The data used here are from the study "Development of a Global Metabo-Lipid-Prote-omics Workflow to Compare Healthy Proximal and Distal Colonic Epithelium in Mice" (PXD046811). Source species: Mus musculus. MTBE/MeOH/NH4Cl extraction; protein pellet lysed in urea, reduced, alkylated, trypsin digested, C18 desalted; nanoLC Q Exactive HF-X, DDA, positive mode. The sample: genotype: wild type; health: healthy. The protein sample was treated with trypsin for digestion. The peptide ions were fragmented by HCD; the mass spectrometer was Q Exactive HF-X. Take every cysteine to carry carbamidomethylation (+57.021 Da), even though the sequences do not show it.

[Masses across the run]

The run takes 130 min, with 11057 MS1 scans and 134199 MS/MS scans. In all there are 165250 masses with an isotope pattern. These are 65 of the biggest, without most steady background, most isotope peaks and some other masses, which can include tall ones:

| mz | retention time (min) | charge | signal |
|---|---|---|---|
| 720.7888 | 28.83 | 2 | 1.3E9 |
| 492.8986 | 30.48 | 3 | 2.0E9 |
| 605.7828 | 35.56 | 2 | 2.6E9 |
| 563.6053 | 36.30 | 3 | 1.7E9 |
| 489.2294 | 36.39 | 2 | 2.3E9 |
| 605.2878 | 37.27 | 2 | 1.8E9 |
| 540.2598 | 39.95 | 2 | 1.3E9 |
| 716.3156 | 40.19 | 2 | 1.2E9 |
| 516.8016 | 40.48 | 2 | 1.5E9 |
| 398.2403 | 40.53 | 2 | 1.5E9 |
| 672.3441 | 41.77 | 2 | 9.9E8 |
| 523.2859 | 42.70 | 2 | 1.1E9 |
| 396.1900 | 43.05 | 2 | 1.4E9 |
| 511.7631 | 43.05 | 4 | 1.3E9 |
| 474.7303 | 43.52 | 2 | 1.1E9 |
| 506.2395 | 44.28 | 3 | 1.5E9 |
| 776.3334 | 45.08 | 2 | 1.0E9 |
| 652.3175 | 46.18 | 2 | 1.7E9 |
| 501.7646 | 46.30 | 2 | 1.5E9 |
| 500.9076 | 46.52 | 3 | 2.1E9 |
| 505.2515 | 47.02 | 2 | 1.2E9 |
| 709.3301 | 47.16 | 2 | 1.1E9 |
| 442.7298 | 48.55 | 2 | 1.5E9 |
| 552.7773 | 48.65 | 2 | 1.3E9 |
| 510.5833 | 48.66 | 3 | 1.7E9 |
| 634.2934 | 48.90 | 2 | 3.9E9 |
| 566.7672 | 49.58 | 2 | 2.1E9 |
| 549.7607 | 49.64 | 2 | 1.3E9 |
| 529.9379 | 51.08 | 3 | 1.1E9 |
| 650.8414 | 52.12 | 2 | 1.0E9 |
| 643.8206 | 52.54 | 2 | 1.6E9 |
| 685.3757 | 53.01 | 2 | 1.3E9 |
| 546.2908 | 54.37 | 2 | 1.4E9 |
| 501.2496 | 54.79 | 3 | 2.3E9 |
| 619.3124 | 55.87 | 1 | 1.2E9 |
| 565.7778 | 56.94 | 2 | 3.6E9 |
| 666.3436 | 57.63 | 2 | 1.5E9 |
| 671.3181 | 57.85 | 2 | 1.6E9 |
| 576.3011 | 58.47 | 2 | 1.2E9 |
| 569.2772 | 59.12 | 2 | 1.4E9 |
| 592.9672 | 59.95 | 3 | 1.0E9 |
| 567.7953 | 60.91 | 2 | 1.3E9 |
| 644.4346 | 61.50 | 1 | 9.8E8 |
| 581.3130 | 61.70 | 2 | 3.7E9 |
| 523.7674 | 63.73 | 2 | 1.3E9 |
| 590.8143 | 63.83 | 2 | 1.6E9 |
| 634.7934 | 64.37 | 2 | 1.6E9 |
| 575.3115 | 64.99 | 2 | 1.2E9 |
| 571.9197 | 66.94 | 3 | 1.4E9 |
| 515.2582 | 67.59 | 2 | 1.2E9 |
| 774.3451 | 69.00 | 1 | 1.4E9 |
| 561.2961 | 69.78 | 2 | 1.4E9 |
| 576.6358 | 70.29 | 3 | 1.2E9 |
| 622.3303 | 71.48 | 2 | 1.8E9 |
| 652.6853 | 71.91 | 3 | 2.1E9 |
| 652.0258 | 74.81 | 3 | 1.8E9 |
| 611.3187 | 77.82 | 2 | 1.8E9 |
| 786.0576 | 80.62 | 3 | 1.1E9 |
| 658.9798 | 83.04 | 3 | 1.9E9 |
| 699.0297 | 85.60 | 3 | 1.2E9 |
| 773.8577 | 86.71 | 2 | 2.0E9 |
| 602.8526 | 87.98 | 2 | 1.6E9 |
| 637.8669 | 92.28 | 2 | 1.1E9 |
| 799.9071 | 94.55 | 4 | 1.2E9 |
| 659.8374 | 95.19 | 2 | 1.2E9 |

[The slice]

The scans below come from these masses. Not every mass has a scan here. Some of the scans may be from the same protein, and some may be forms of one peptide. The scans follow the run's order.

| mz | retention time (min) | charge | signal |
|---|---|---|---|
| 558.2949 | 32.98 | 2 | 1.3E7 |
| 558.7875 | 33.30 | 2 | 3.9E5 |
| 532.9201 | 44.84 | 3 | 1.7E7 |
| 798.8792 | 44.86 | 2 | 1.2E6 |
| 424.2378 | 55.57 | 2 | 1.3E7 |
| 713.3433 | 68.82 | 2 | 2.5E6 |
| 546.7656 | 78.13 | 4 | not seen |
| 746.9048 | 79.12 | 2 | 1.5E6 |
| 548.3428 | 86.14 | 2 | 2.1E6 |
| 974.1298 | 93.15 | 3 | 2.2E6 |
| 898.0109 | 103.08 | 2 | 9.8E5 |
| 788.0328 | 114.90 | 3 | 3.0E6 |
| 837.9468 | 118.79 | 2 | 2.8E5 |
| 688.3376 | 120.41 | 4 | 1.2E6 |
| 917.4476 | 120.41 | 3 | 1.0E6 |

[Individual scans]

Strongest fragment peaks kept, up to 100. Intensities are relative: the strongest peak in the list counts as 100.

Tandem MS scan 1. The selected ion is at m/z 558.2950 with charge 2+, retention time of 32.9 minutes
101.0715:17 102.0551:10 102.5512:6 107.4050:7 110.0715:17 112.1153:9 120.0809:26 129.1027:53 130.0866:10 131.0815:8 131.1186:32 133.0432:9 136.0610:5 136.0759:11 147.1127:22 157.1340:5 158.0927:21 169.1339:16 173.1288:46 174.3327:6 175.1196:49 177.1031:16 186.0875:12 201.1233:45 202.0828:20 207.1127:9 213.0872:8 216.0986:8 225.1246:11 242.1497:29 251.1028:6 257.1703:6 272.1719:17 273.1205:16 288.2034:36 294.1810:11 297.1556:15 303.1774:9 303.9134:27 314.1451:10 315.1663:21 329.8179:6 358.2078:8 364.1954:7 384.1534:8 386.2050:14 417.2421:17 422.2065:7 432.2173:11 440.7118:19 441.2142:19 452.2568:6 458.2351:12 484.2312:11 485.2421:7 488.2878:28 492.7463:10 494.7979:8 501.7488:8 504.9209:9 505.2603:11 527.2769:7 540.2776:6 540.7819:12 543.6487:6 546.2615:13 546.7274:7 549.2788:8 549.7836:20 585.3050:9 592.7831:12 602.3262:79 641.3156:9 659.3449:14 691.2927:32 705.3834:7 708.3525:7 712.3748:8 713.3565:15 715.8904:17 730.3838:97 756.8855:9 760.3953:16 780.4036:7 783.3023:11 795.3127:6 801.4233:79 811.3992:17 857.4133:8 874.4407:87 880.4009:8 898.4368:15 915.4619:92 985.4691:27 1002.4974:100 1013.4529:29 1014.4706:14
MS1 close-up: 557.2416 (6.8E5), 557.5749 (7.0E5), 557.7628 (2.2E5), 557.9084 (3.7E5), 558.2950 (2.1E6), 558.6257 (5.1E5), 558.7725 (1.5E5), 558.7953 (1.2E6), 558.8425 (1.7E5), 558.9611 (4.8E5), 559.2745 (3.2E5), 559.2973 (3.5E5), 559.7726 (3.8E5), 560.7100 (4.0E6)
Peptide call: ISNAQNAELR (near certain)
Source protein: Aminopeptidase B (Rnpep, Q8VCT3)
Peak assignments:
y1 +R	175.1196
y2 +L	288.2034
y3 +E	417.2421
y4 +A	488.2878
y5 +N	602.3262
y6 +Q	730.3838
y7 +A	801.4233
y8 +N	915.4619
y8^2	458.2351
y9 +S	1002.4974
y9^2	501.7488
b2 +IS	201.1233
b3 +N	315.1663
b4 +A	386.2050
y1-NH3	158.0927
y5-NH3	585.3050
y6-H2O	712.3748
y6-NH3	713.3565
y8-NH3	898.4368
y9-NH3	985.4691
y9-H2O^2	492.7463
b3-H2O	297.1556
a2	173.1288
a4	358.2078
precursor-NH3^2	549.7836
int NA	186.0875
int SN	202.0828
int SNA	273.1205
int NAQ	314.1451
Imm-Q	101.0715
Imm-E	102.0551

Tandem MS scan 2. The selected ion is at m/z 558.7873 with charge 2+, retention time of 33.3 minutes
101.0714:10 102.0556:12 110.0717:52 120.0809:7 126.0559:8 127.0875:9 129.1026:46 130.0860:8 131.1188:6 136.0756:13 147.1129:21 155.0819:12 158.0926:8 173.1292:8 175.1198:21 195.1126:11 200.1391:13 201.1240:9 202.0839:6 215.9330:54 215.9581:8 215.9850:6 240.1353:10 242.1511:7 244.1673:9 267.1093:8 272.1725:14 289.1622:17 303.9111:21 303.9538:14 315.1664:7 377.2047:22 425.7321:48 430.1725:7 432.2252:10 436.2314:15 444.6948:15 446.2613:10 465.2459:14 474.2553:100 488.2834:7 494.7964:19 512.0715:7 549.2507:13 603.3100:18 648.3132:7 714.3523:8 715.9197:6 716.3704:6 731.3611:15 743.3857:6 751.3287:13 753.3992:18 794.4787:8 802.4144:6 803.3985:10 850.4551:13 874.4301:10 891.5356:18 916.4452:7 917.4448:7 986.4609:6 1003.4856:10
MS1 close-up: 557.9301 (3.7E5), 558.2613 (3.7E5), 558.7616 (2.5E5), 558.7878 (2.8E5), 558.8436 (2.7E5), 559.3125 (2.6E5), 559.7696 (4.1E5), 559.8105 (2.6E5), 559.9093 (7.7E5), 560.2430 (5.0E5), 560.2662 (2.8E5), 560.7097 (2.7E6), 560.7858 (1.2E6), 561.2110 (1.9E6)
Compared with scan 1, this peptide measures about 0.98 Da heavier. The peaks in common include scan 1's b2, b3, y1 and y4. Shifted by that mass: that scan's y5 to 603.3100, y6 to 731.3611, y7 to 802.4144, y8 to 916.4452, y9 to 1003.4856.
Peptide call: ISNAQN(deam)AELR (very likely)
Source protein: Aminopeptidase B (Rnpep, Q8VCT3)
Peak assignments:
y1 +R	175.1198
y4 +AEL	488.2834
y5 +N(deam)	603.3100
y6 +Q	731.3611
y7 +A	802.4144
y8 +N	916.4452
y9 +S	1003.4856
b2 +IS	201.1240
b3 +N	315.1664
y1-NH3	158.0926
y6-NH3	714.3523
y9-NH3	986.4609
a2	173.1292
Imm-Q	101.0714
Imm-E	102.0556
y8+i	917.4448

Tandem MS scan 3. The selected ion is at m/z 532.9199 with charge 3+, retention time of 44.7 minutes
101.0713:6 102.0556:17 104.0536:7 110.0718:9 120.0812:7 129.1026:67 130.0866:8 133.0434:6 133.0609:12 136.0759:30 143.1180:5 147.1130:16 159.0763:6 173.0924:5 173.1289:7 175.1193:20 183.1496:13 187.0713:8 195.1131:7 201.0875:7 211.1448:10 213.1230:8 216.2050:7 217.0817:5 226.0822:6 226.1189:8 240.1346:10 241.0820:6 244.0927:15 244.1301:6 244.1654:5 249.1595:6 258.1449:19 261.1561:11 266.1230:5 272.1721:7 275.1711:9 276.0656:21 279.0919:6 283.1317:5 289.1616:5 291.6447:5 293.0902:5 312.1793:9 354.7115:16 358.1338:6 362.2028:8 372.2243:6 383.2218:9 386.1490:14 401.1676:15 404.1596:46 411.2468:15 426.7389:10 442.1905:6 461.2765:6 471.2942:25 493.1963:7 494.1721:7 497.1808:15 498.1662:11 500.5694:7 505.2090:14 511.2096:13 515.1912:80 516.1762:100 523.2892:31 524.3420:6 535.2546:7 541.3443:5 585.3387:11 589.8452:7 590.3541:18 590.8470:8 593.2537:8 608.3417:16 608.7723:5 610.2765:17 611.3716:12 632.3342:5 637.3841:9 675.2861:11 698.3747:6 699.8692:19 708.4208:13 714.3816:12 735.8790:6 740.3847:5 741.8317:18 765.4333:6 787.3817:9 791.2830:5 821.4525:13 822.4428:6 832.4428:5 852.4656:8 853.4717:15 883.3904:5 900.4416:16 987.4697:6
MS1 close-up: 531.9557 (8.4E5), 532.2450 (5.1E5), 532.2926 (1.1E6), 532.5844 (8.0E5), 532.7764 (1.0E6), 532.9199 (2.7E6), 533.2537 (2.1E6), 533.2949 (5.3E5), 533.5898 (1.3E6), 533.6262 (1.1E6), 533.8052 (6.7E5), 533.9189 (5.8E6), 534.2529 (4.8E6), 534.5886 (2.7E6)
Peptide call: QHMNVSGEENPLNK (near certain)
Source protein: Aminopeptidase B (Rnpep, Q8VCT3)
Peak assignments:
y1 +K	147.1130
y2 +N	261.1561
y4 +PL	471.2942
y5 +N	585.3387
y6 +E	714.3816
y8 +GE	900.4416
y9 +S	987.4697
b2 +QH	266.1230
b4 +MN	511.2096
b5 +V	610.2765
b8^2 +SGE	442.1905
y1-H2O	129.1026
y1-NH3	130.0866
y2-NH3	244.1301
b4-H2O	493.1963
b5-NH3	593.2537
a1	101.0713
Imm-E	102.0556
Imm-M	104.0536
Imm-H	110.0718
Further peaks fit a co-eluting peptide: DQNVFVSQK, 2+, precursor 532.77. Ions: b2 244.0927, y2 275.1711, b3 358.1338, y3 362.2028, y5 608.3417, y7 821.4525

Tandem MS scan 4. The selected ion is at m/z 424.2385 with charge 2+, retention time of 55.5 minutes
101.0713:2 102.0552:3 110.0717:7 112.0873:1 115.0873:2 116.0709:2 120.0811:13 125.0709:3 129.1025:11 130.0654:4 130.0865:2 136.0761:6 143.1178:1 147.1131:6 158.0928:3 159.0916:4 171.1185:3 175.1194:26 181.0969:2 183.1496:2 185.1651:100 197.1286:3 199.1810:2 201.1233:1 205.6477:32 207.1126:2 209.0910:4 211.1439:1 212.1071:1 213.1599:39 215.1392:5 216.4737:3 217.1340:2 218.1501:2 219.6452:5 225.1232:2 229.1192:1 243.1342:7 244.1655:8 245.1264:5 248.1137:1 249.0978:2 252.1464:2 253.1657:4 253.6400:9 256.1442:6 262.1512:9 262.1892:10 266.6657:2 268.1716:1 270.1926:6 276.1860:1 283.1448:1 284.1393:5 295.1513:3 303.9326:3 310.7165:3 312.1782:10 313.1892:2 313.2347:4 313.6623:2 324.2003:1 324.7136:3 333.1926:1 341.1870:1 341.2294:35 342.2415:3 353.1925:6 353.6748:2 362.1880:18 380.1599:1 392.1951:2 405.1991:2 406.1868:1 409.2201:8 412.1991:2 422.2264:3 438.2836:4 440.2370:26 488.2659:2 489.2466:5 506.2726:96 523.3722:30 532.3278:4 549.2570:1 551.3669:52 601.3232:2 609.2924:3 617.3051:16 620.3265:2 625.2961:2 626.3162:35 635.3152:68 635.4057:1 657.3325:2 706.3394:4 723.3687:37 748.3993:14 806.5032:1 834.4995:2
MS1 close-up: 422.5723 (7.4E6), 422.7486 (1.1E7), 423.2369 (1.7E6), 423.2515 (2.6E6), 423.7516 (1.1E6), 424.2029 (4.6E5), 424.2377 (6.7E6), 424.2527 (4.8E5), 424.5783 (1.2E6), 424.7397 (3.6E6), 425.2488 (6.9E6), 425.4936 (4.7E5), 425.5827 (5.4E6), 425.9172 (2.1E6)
Peptide call: VIEPFSR (near certain)
Source protein: 26S proteasome non-ATPase regulatory subunit 11 (Psmd11, Q8BG32)
Peak assignments:
y1 +R	175.1194
y2 +S	262.1512
y3 +F	409.2201
y4 +P	506.2726
y4^2	253.6400
y5 +E	635.3152
y6 +I	748.3993
b2 +VI	213.1599
y1-NH3	158.0928
y2-NH3	245.1264
y3-NH3	392.1951
y4-H2O	488.2659
y4-NH3	489.2466
y5-H2O	617.3051
a2	185.1651
int IE-CO	215.1392
int IE-H2O	225.1232
int IE	243.1342
Imm-E	102.0552
Imm-R-NH3	112.0873
Imm-F	120.0811

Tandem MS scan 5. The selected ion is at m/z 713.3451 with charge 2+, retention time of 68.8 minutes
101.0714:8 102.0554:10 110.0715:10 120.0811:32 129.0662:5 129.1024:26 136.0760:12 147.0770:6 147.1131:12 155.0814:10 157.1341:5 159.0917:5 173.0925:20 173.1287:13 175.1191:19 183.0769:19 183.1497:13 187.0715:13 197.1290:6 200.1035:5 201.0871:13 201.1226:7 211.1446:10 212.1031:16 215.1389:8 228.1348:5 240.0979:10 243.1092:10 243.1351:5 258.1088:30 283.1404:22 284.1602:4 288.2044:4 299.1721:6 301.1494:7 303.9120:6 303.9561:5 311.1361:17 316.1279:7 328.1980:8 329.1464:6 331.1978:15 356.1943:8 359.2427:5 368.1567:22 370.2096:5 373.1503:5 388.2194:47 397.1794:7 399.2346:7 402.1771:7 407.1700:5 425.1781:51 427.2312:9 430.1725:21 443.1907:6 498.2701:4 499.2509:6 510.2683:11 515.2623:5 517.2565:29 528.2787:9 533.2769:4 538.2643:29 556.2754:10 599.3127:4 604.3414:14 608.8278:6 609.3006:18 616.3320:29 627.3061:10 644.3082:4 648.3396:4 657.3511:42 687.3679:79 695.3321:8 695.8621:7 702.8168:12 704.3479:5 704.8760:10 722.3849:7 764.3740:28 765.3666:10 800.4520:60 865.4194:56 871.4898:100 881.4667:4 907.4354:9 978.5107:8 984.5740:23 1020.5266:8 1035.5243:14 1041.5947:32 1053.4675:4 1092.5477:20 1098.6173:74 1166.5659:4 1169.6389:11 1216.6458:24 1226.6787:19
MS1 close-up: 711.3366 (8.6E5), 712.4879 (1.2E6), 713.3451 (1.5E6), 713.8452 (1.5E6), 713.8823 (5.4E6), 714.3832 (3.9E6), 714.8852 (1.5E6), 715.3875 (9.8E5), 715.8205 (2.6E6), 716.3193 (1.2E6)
Peptide call: EGFGGLTCSSAAIR (near certain)
Source protein: Laminin subunit beta-3 (Lamb3, Q61087)
Peak assignments:
y1 +R	175.1191
y2 +I	288.2044
y3 +A	359.2427
y6 +SSA	604.3414
y7 +C	764.3740
y8 +T	865.4194
y9 +L	978.5107
y10 +G	1035.5243
y11 +G	1092.5477
b2 +EG	187.0715
y11-NH3^2	538.2643
b3-H2O	316.1279
b4-H2O	373.1503
b5-H2O	430.1725
b7-H2O	644.3082
a1	102.0554
Imm-F	120.0811
Further peaks fit a co-eluting peptide: EAGAGGLAIAVEGPSK, 2+, precursor 713.88. Ions: y1 147.1131, b2 201.0871, b3 258.1088, b4 329.1464, y3 331.1978, y4 388.2194, b6 443.1907, b7 556.2754, y6 616.3320, b8 627.3061, y7 687.3679, y8 800.4520, y9 871.4898, y10 984.5740, y11 1041.5947, y12 1098.6173, y14 1226.6787

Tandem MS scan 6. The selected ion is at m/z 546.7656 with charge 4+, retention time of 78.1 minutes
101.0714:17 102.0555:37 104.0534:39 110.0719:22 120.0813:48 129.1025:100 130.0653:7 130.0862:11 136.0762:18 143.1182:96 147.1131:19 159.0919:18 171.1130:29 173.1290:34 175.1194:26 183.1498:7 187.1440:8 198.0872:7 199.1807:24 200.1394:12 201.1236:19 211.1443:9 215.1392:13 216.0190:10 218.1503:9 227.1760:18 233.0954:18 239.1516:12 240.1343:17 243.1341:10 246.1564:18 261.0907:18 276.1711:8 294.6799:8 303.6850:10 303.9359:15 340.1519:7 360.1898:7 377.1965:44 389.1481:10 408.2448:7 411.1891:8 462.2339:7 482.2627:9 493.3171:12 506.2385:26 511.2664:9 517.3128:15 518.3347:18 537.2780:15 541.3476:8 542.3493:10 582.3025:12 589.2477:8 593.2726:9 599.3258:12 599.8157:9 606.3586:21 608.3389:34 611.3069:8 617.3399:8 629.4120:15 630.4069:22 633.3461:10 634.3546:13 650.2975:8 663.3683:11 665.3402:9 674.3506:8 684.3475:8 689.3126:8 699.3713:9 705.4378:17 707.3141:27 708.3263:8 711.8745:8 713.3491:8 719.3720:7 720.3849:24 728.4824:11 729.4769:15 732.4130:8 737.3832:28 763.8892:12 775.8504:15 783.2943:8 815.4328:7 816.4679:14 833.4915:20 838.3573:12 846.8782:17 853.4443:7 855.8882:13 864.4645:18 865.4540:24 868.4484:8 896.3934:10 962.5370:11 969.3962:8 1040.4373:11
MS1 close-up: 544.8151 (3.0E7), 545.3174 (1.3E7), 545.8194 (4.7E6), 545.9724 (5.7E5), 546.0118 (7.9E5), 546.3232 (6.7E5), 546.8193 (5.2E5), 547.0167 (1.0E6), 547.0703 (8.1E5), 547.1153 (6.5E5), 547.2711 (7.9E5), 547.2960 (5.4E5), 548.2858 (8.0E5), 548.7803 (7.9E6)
Peptide call: QKYTLPLYHAMMGGSEMAR (near certain)
Source protein: Aminopeptidase B (Rnpep, Q8VCT3)
Peak assignments:
y1 +R	175.1194
y2 +A	246.1564
y3 +M	377.1965
y4 +E	506.2385
y5 +S	593.2726
y6 +G	650.2975
y7 +G	707.3141
y8 +M	838.3573
y9 +M	969.3962
y10 +A	1040.4373
y11^2 +H	589.2477
y14^2 +PLY	775.8504
b5	634.3546
y7-H2O	689.3126
b2-H2O	239.1516
b2-NH3	240.1343
b10-H2O^2	599.3258
b10-NH3^2	599.8157
b11-NH3^2	665.3402
a1	101.0714
a5	606.3586
int PLYH	511.2664
int PLYHA	582.3025
int PLYHAM	713.3491
Imm-E	102.0555
Imm-M	104.0534
Imm-H	110.0719
Imm-Y	136.0762

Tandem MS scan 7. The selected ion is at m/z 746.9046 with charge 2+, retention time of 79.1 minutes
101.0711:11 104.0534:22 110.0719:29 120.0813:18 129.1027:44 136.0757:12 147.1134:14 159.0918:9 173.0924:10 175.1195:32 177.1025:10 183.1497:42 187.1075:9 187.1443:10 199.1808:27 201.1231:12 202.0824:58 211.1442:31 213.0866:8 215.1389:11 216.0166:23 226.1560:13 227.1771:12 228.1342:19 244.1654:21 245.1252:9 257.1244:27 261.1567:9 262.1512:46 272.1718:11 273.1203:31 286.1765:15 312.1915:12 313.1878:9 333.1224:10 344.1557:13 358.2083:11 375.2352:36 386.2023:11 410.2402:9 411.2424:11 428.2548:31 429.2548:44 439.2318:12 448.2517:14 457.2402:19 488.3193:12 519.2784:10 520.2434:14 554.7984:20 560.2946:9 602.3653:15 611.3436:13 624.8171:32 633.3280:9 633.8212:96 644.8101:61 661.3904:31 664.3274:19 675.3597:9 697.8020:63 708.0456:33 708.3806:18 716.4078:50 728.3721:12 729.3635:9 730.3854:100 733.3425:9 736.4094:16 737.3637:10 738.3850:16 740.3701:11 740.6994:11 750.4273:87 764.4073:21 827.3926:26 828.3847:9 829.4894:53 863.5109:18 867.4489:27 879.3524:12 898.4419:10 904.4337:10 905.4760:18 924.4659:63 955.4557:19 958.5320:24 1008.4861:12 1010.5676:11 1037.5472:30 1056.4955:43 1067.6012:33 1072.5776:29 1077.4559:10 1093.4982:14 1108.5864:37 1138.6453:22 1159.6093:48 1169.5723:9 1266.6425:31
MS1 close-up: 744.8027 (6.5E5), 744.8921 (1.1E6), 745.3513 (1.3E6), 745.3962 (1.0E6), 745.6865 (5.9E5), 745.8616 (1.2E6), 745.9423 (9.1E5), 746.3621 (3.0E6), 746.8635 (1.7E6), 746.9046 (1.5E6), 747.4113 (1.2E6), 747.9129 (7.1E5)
Peptide call: LLPLTQYTDSSVR (near certain)
Source protein: Protein HGH1 homolog (Hgh1, Q8C3I8)
Peak assignments:
y1 +R	175.1195
y4 +SSV	448.2517
y6 +TD	664.3274
y7 +Y	827.3926
y8 +Q	955.4557
y9 +T	1056.4955
y10 +L	1169.5723
y11 +P	1266.6425
y11^2	633.8212
b2 +LL	227.1771
b7	829.4894
y9-NH3^2	520.2434
y11-H2O^2	624.8171
a2	199.1808
precursor-NH3^2	738.3850
Imm-Q	101.0711
Imm-Y	136.0757
Further peaks fit a co-eluting peptide: SGGMSNELNNIISR, 2+, precursor 746.37. Ions: b3 202.0824, y2 262.1512, b4 333.1224, y3 375.2352, y4 488.3193, y5 602.3653, y6 716.4078, y8 958.5320, y9 1072.5776, y10 1159.6093

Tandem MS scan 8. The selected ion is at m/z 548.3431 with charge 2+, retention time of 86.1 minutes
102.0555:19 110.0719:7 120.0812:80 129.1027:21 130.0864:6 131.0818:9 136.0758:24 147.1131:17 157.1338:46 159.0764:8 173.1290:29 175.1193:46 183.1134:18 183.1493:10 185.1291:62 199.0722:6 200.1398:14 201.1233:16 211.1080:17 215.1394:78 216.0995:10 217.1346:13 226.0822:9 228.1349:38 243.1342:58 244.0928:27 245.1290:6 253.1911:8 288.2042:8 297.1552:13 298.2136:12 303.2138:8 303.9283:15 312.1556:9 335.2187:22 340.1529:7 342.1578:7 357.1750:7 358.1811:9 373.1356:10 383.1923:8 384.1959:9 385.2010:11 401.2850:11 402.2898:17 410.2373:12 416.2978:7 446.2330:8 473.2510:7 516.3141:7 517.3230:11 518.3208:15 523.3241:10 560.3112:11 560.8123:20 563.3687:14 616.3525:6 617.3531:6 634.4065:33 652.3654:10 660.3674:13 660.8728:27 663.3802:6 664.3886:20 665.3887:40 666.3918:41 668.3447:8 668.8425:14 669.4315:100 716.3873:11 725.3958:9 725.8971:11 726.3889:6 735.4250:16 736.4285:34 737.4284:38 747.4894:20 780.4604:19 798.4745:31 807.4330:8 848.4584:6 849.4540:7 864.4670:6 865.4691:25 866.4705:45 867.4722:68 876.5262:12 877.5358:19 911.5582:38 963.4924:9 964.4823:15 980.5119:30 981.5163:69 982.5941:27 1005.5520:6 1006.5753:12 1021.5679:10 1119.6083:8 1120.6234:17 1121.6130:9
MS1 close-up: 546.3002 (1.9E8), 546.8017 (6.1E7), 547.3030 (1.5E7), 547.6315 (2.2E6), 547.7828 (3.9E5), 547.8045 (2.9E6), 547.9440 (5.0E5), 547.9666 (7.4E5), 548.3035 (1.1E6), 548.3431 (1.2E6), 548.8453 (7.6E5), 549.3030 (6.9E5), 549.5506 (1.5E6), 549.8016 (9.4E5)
Peptide call: IAIEPAQLLK (near certain)
Source protein: Tensin-3 (Tns3, Q5SSZ5)
Peak assignments:
y1 +K	147.1131
y6	669.4315
y6^2	335.2187
y7 +E	798.4745
y8 +I	911.5582
y9 +A	982.5941
b2 +IA	185.1291
b3 +I	298.2136
y1-H2O	129.1027
y1-NH3	130.0864
y7-H2O	780.4604
a2	157.1338
Imm-E	102.0555

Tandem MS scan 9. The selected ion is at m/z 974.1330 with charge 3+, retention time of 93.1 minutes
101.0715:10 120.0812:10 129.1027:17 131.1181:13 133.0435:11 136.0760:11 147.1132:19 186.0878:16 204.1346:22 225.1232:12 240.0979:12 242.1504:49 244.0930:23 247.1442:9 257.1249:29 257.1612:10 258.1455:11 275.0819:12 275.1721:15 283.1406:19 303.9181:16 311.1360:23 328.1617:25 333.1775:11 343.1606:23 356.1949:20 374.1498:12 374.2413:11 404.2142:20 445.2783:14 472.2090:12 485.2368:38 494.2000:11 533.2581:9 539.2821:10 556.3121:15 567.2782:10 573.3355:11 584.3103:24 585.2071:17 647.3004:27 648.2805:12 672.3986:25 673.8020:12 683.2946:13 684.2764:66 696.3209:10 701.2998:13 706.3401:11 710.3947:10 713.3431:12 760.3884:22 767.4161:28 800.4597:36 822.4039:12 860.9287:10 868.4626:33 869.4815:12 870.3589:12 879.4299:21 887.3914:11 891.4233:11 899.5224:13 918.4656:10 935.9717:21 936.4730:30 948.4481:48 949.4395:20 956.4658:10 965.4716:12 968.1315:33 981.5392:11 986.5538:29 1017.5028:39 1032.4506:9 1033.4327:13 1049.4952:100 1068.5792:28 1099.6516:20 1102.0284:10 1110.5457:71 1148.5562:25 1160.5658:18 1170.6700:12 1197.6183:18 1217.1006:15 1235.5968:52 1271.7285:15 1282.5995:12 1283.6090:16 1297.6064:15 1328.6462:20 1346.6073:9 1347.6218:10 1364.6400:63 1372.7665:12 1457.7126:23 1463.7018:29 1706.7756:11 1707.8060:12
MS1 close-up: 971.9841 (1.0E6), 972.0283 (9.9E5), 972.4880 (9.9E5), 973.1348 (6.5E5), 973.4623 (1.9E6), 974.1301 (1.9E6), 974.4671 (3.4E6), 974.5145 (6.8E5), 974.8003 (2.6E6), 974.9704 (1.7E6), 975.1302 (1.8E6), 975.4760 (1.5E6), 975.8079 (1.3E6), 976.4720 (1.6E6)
Peptide call: QGAACNVWYLNSVEMESLTGHQAVQK (near certain)
Source protein: Tensin-3 (Tns3, Q5SSZ5)
Peak assignments:
y1 +K	147.1132
y2 +Q	275.1721
y3 +V	374.2413
y4 +A	445.2783
y5 +Q	573.3355
y6 +H	710.3947
y7 +G	767.4161
y8 +T	868.4626
y9 +L	981.5392
y10 +S	1068.5792
y11 +E	1197.6183
y13 +EM	1457.7126
y15^2 +SV	822.4039
y16^2 +N	879.4299
y17^2 +L	935.9717
y18^2 +Y	1017.5028
y19^2 +W	1110.5457
y21^2 +NV	1217.1006
b2 +QG	186.0878
b3 +A	257.1249
b4 +A	328.1617
b7 +CNV	701.2998
b8 +W	887.3914
y1-H2O	129.1027
y2-H2O	257.1612
y2-NH3	258.1455
y5-NH3	556.3121
y19-NH3^2	1102.0284
b3-NH3	240.0979
b4-NH3	311.1360
b6-NH3	585.2071
b7-H2O	683.2946
b7-NH3	684.2764
b8-NH3	870.3589
b9-NH3	1033.4327
b12-H2O	1346.6073
a1	101.0715
precursor-H2O^3	968.1315
int CN	275.0819
int CNV	374.1498
Imm-C(cam)	133.0435
Imm-Y	136.0760
y17^2+i	936.4730
b12-H2O+i	1347.6218

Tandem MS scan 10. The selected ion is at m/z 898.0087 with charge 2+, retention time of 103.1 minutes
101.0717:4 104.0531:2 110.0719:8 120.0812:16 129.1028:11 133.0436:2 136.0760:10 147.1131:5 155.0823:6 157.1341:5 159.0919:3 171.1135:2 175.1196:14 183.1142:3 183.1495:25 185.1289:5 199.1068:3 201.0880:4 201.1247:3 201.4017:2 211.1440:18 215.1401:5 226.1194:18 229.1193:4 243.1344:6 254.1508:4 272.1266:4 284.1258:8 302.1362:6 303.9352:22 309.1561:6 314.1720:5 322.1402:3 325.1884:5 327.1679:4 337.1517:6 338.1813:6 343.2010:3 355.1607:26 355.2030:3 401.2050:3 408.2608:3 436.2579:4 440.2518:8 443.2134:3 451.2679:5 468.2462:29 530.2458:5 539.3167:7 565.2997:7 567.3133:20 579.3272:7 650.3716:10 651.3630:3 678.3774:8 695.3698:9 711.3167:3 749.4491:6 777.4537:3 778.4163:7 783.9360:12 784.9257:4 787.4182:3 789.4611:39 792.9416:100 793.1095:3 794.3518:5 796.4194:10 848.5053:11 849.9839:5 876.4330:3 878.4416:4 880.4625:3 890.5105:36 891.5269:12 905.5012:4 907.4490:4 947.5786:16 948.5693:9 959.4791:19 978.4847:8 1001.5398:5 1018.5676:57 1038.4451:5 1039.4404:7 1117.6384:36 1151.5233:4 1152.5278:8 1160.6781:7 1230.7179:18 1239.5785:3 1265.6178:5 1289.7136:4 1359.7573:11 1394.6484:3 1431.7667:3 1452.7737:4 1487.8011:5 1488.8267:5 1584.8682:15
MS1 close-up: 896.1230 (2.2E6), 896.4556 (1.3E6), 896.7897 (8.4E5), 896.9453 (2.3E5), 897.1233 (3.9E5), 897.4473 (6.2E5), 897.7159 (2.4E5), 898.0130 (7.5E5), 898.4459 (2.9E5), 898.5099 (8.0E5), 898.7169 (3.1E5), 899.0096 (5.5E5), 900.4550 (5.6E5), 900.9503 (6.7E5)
Peptide call: PLPGAELVQTPLQLYR (near certain)
Source protein: LYR motif-containing protein 9 (Lyrm9, Q3UN90)
Peak assignments:
y1 +R	175.1196
y2 +Y	338.1813
y3 +L	451.2679
y4 +Q	579.3272
y6 +PL	789.4611
y7 +T	890.5105
y8 +Q	1018.5676
y9 +V	1117.6384
y10 +L	1230.7179
y11 +E	1359.7573
y13 +GA	1487.8011
y14 +P	1584.8682
y14^2	792.9416
b2 +PL	211.1440
b5 +PGA	436.2579
b6 +E	565.2997
b7 +L	678.3774
b8 +V	777.4537
b9 +Q	905.5012
y8-NH3	1001.5398
y14-H2O^2	783.9360
a2	183.1495
a5	408.2608
int PG	155.0823
int TP-CO	171.1135
int TP	199.1068
int AE	201.0880
int EL-CO	215.1401
int PGA	226.1194
int EL	243.1344
int QTP-H2O	309.1561
int AEL	314.1720
int QTP	327.1679
int PGAE	355.1607
int QTPL	440.2518
int PGAEL	468.2462
int PGAELV	567.3133
Imm-Q	101.0717
Imm-Y	136.0760

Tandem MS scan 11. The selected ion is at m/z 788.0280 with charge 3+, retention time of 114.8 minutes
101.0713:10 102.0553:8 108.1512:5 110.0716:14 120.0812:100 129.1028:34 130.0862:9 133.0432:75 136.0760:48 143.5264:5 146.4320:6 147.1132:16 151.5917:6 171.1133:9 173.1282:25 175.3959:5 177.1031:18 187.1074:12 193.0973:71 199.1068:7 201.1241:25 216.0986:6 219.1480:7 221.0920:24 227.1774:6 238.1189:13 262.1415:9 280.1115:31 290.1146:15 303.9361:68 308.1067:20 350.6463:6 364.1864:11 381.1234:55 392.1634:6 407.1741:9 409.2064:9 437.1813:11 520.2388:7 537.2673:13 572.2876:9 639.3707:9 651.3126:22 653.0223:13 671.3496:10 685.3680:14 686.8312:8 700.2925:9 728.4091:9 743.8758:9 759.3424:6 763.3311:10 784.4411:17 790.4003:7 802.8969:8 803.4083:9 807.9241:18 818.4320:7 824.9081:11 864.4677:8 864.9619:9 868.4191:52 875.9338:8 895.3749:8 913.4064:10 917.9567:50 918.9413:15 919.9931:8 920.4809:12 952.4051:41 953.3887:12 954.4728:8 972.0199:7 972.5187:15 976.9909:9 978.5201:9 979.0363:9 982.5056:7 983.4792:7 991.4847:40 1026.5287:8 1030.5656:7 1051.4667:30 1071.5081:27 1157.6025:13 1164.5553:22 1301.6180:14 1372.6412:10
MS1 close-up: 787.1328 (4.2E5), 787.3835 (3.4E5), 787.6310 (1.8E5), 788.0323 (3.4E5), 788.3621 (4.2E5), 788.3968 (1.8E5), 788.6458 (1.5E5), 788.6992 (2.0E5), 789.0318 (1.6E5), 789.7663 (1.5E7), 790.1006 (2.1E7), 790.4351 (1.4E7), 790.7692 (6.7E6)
Peptide call: GYCFVSYLAHLVGDQDQFDK (very likely)
Source protein: Aminopeptidase B (Rnpep, Q8VCT3)
Peak assignments:
y1 +K	147.1132
y2 +D	262.1415
y3 +F	409.2064
y4 +Q	537.2673
y7 +DQD	895.3749
y8 +G	952.4051
y9 +V	1051.4667
y10 +L	1164.5553
y11 +H	1301.6180
y11^2	651.3126
y12 +A	1372.6412
y12^2	686.8312
y14^2 +YL	824.9081
y15^2 +S	868.4191
y16^2 +V	917.9567
y17^2 +F	991.4847
y18^2 +C	1071.5081
b2 +GY	221.0920
b3 +C	381.1234
b16^2	913.4064
y1-H2O	129.1028
y1-NH3	130.0862
y4-NH3	520.2388
y6-NH3	763.3311
a2	193.0973
int VS	187.1074
int CF-CO	280.1115
int CF	308.1067
int SYL	364.1864
int CFV	407.1741
Imm-Q	101.0713
Imm-H	110.0716
Imm-F	120.0812
Imm-C(cam)	133.0432
Imm-Y	136.0760

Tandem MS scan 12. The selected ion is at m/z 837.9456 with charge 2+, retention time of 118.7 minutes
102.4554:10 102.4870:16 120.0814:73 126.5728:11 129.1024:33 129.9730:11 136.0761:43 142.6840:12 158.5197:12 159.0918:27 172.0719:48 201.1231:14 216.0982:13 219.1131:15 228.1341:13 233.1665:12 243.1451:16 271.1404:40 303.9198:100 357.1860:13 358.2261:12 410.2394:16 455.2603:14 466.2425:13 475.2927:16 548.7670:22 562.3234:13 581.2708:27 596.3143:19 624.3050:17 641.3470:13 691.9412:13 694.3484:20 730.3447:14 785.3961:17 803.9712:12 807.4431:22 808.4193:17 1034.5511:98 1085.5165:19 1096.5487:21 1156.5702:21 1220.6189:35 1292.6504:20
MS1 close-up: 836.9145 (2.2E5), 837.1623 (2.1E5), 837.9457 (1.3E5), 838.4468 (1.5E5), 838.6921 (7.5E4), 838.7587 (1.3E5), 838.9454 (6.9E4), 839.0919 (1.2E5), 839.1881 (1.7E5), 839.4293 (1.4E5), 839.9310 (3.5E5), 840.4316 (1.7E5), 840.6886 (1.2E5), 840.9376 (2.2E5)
Peptide call: GNVLAWPDFLSGITGK (very likely)
Source protein: Sushi, von Willebrand factor type A, EGF and pentraxin domain-containing protein 1 (Svep1, A2AVA0)
Peak assignments:
y5	475.2927
y6 +S	562.3234
y10	1034.5511
y11 +W	1220.6189
b2 +GN	172.0719
b3 +V	271.1404
b5 +LA	455.2603
b6 +W	641.3470
y1-H2O	129.1024
b6-NH3	624.3050
b10-NH3	1096.5487
a3	243.1451
int LS	201.1231
Imm-F	120.0814
Imm-W	159.0918

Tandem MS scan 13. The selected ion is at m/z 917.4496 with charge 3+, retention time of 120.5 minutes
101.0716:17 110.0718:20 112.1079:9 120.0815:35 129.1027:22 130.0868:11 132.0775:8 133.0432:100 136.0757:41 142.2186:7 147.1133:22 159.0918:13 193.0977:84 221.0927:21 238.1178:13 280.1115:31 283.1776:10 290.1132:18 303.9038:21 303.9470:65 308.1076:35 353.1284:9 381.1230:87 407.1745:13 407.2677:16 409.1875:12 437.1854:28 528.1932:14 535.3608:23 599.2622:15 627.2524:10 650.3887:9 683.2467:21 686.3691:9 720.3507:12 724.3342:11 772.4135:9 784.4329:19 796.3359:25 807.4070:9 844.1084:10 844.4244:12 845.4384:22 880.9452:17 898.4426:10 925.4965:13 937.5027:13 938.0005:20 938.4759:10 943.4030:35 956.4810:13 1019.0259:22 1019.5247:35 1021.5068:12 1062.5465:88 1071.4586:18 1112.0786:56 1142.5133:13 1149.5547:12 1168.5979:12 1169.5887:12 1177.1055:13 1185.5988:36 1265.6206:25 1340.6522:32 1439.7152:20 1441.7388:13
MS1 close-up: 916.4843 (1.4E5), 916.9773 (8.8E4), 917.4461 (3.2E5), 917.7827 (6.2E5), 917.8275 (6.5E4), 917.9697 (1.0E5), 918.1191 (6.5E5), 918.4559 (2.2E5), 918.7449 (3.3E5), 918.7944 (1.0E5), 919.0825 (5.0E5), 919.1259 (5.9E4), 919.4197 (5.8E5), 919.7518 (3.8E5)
Relative to scan 11, this peptide measures about 388.26 Da heavier. Shared peaks include scan 11's b2, b3 and y1. Shifted by that mass, divided by the ion's charge: scan 11's y8 to 1340.6522 (y11 here), y9 to 1439.7152 (y12 here), y11^2 to 845.4384 (y14^2 here), y12^2 to 880.9452 (y15^2 here), y14^2 to 1019.0259 (y17^2 here).
Peptide call: GYCFVSYLAHLVGDQDQFDKFLK (near certain)
Source protein: Aminopeptidase B (Rnpep, Q8VCT3)
Peak assignments:
y1 +K	147.1133
y3 +FL	407.2677
y4 +K	535.3608
y5 +D	650.3887
y9	1168.5979
y11 +GD	1340.6522
y12 +V	1439.7152
y12^2	720.3507
y14^2 +HL	845.4384
y15^2 +A	880.9452
y16^2 +L	937.5027
y17^2 +Y	1019.0259
y18^2 +S	1062.5465
y19^2 +V	1112.0786
y20^2 +F	1185.5988
y21^2 +C	1265.6206
y22^3 +Y	898.4426
b2 +GY	221.0927
b3 +C	381.1230
b4 +F	528.1932
b5 +V	627.2524
y1-H2O	129.1027
y1-NH3	130.0868
y20-NH3^2	1177.1055
a2	193.0977
a3	353.1284
a5	599.2622
int CF-CO	280.1115
int CF	308.1076
int CFV	407.1745
Imm-Q	101.0716
Imm-H	110.0718
Imm-F	120.0815
Imm-C(cam)	133.0432
Imm-Y	136.0757
y16^2+i	938.0005
y17^2+i	1019.5247

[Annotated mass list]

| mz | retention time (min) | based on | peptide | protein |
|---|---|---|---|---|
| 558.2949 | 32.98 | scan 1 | ISNAQNAELR | Rnpep |
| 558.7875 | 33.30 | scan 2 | ISNAQN(deam)AELR | Rnpep |
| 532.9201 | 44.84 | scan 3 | QHMNVSGEENPLNK | Rnpep |
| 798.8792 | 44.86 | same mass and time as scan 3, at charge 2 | QHMNVSGEENPLNK | Rnpep |
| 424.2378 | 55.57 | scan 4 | VIEPFSR | Psmd11 |
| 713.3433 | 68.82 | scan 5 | EGFGGLTCSSAAIR | Lamb3 |
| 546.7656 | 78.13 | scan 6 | QKYTLPLYHAMMGGSEMAR | Rnpep |
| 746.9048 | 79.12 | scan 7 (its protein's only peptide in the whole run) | LLPLTQYTDSSVR | Hgh1 (rests on one peptide) |
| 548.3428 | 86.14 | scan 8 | IAIEPAQLLK | Tns3 |
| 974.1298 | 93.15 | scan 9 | QGAACNVWYLNSVEMESLTGHQAVQK | Tns3 |
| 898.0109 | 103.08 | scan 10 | PLPGAELVQTPLQLYR | Lyrm9 |
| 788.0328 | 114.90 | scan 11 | GYCFVSYLAHLVGDQDQFDK | Rnpep |
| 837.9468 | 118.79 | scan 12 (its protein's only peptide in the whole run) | GNVLAWPDFLSGITGK | Svep1 (rests on one peptide) |
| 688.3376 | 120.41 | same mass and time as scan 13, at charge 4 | GYCFVSYLAHLVGDQDQFDKFLK | Rnpep |
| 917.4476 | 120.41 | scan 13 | GYCFVSYLAHLVGDQDQFDKFLK | Rnpep |

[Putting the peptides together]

- Scans 1, 2, 3, 6, 11 and 13: 5 peptides of Aminopeptidase B (Rnpep, Q8VCT3). These scans cover residues 381-394, 417-439, 563-572 and 601-619 of its 650 residues.
- Scans 8 and 9: 2 peptides of Tensin-3 (Tns3, Q5SSZ5). These scans cover residues 228-237 and 1302-1327 of its 1440 residues.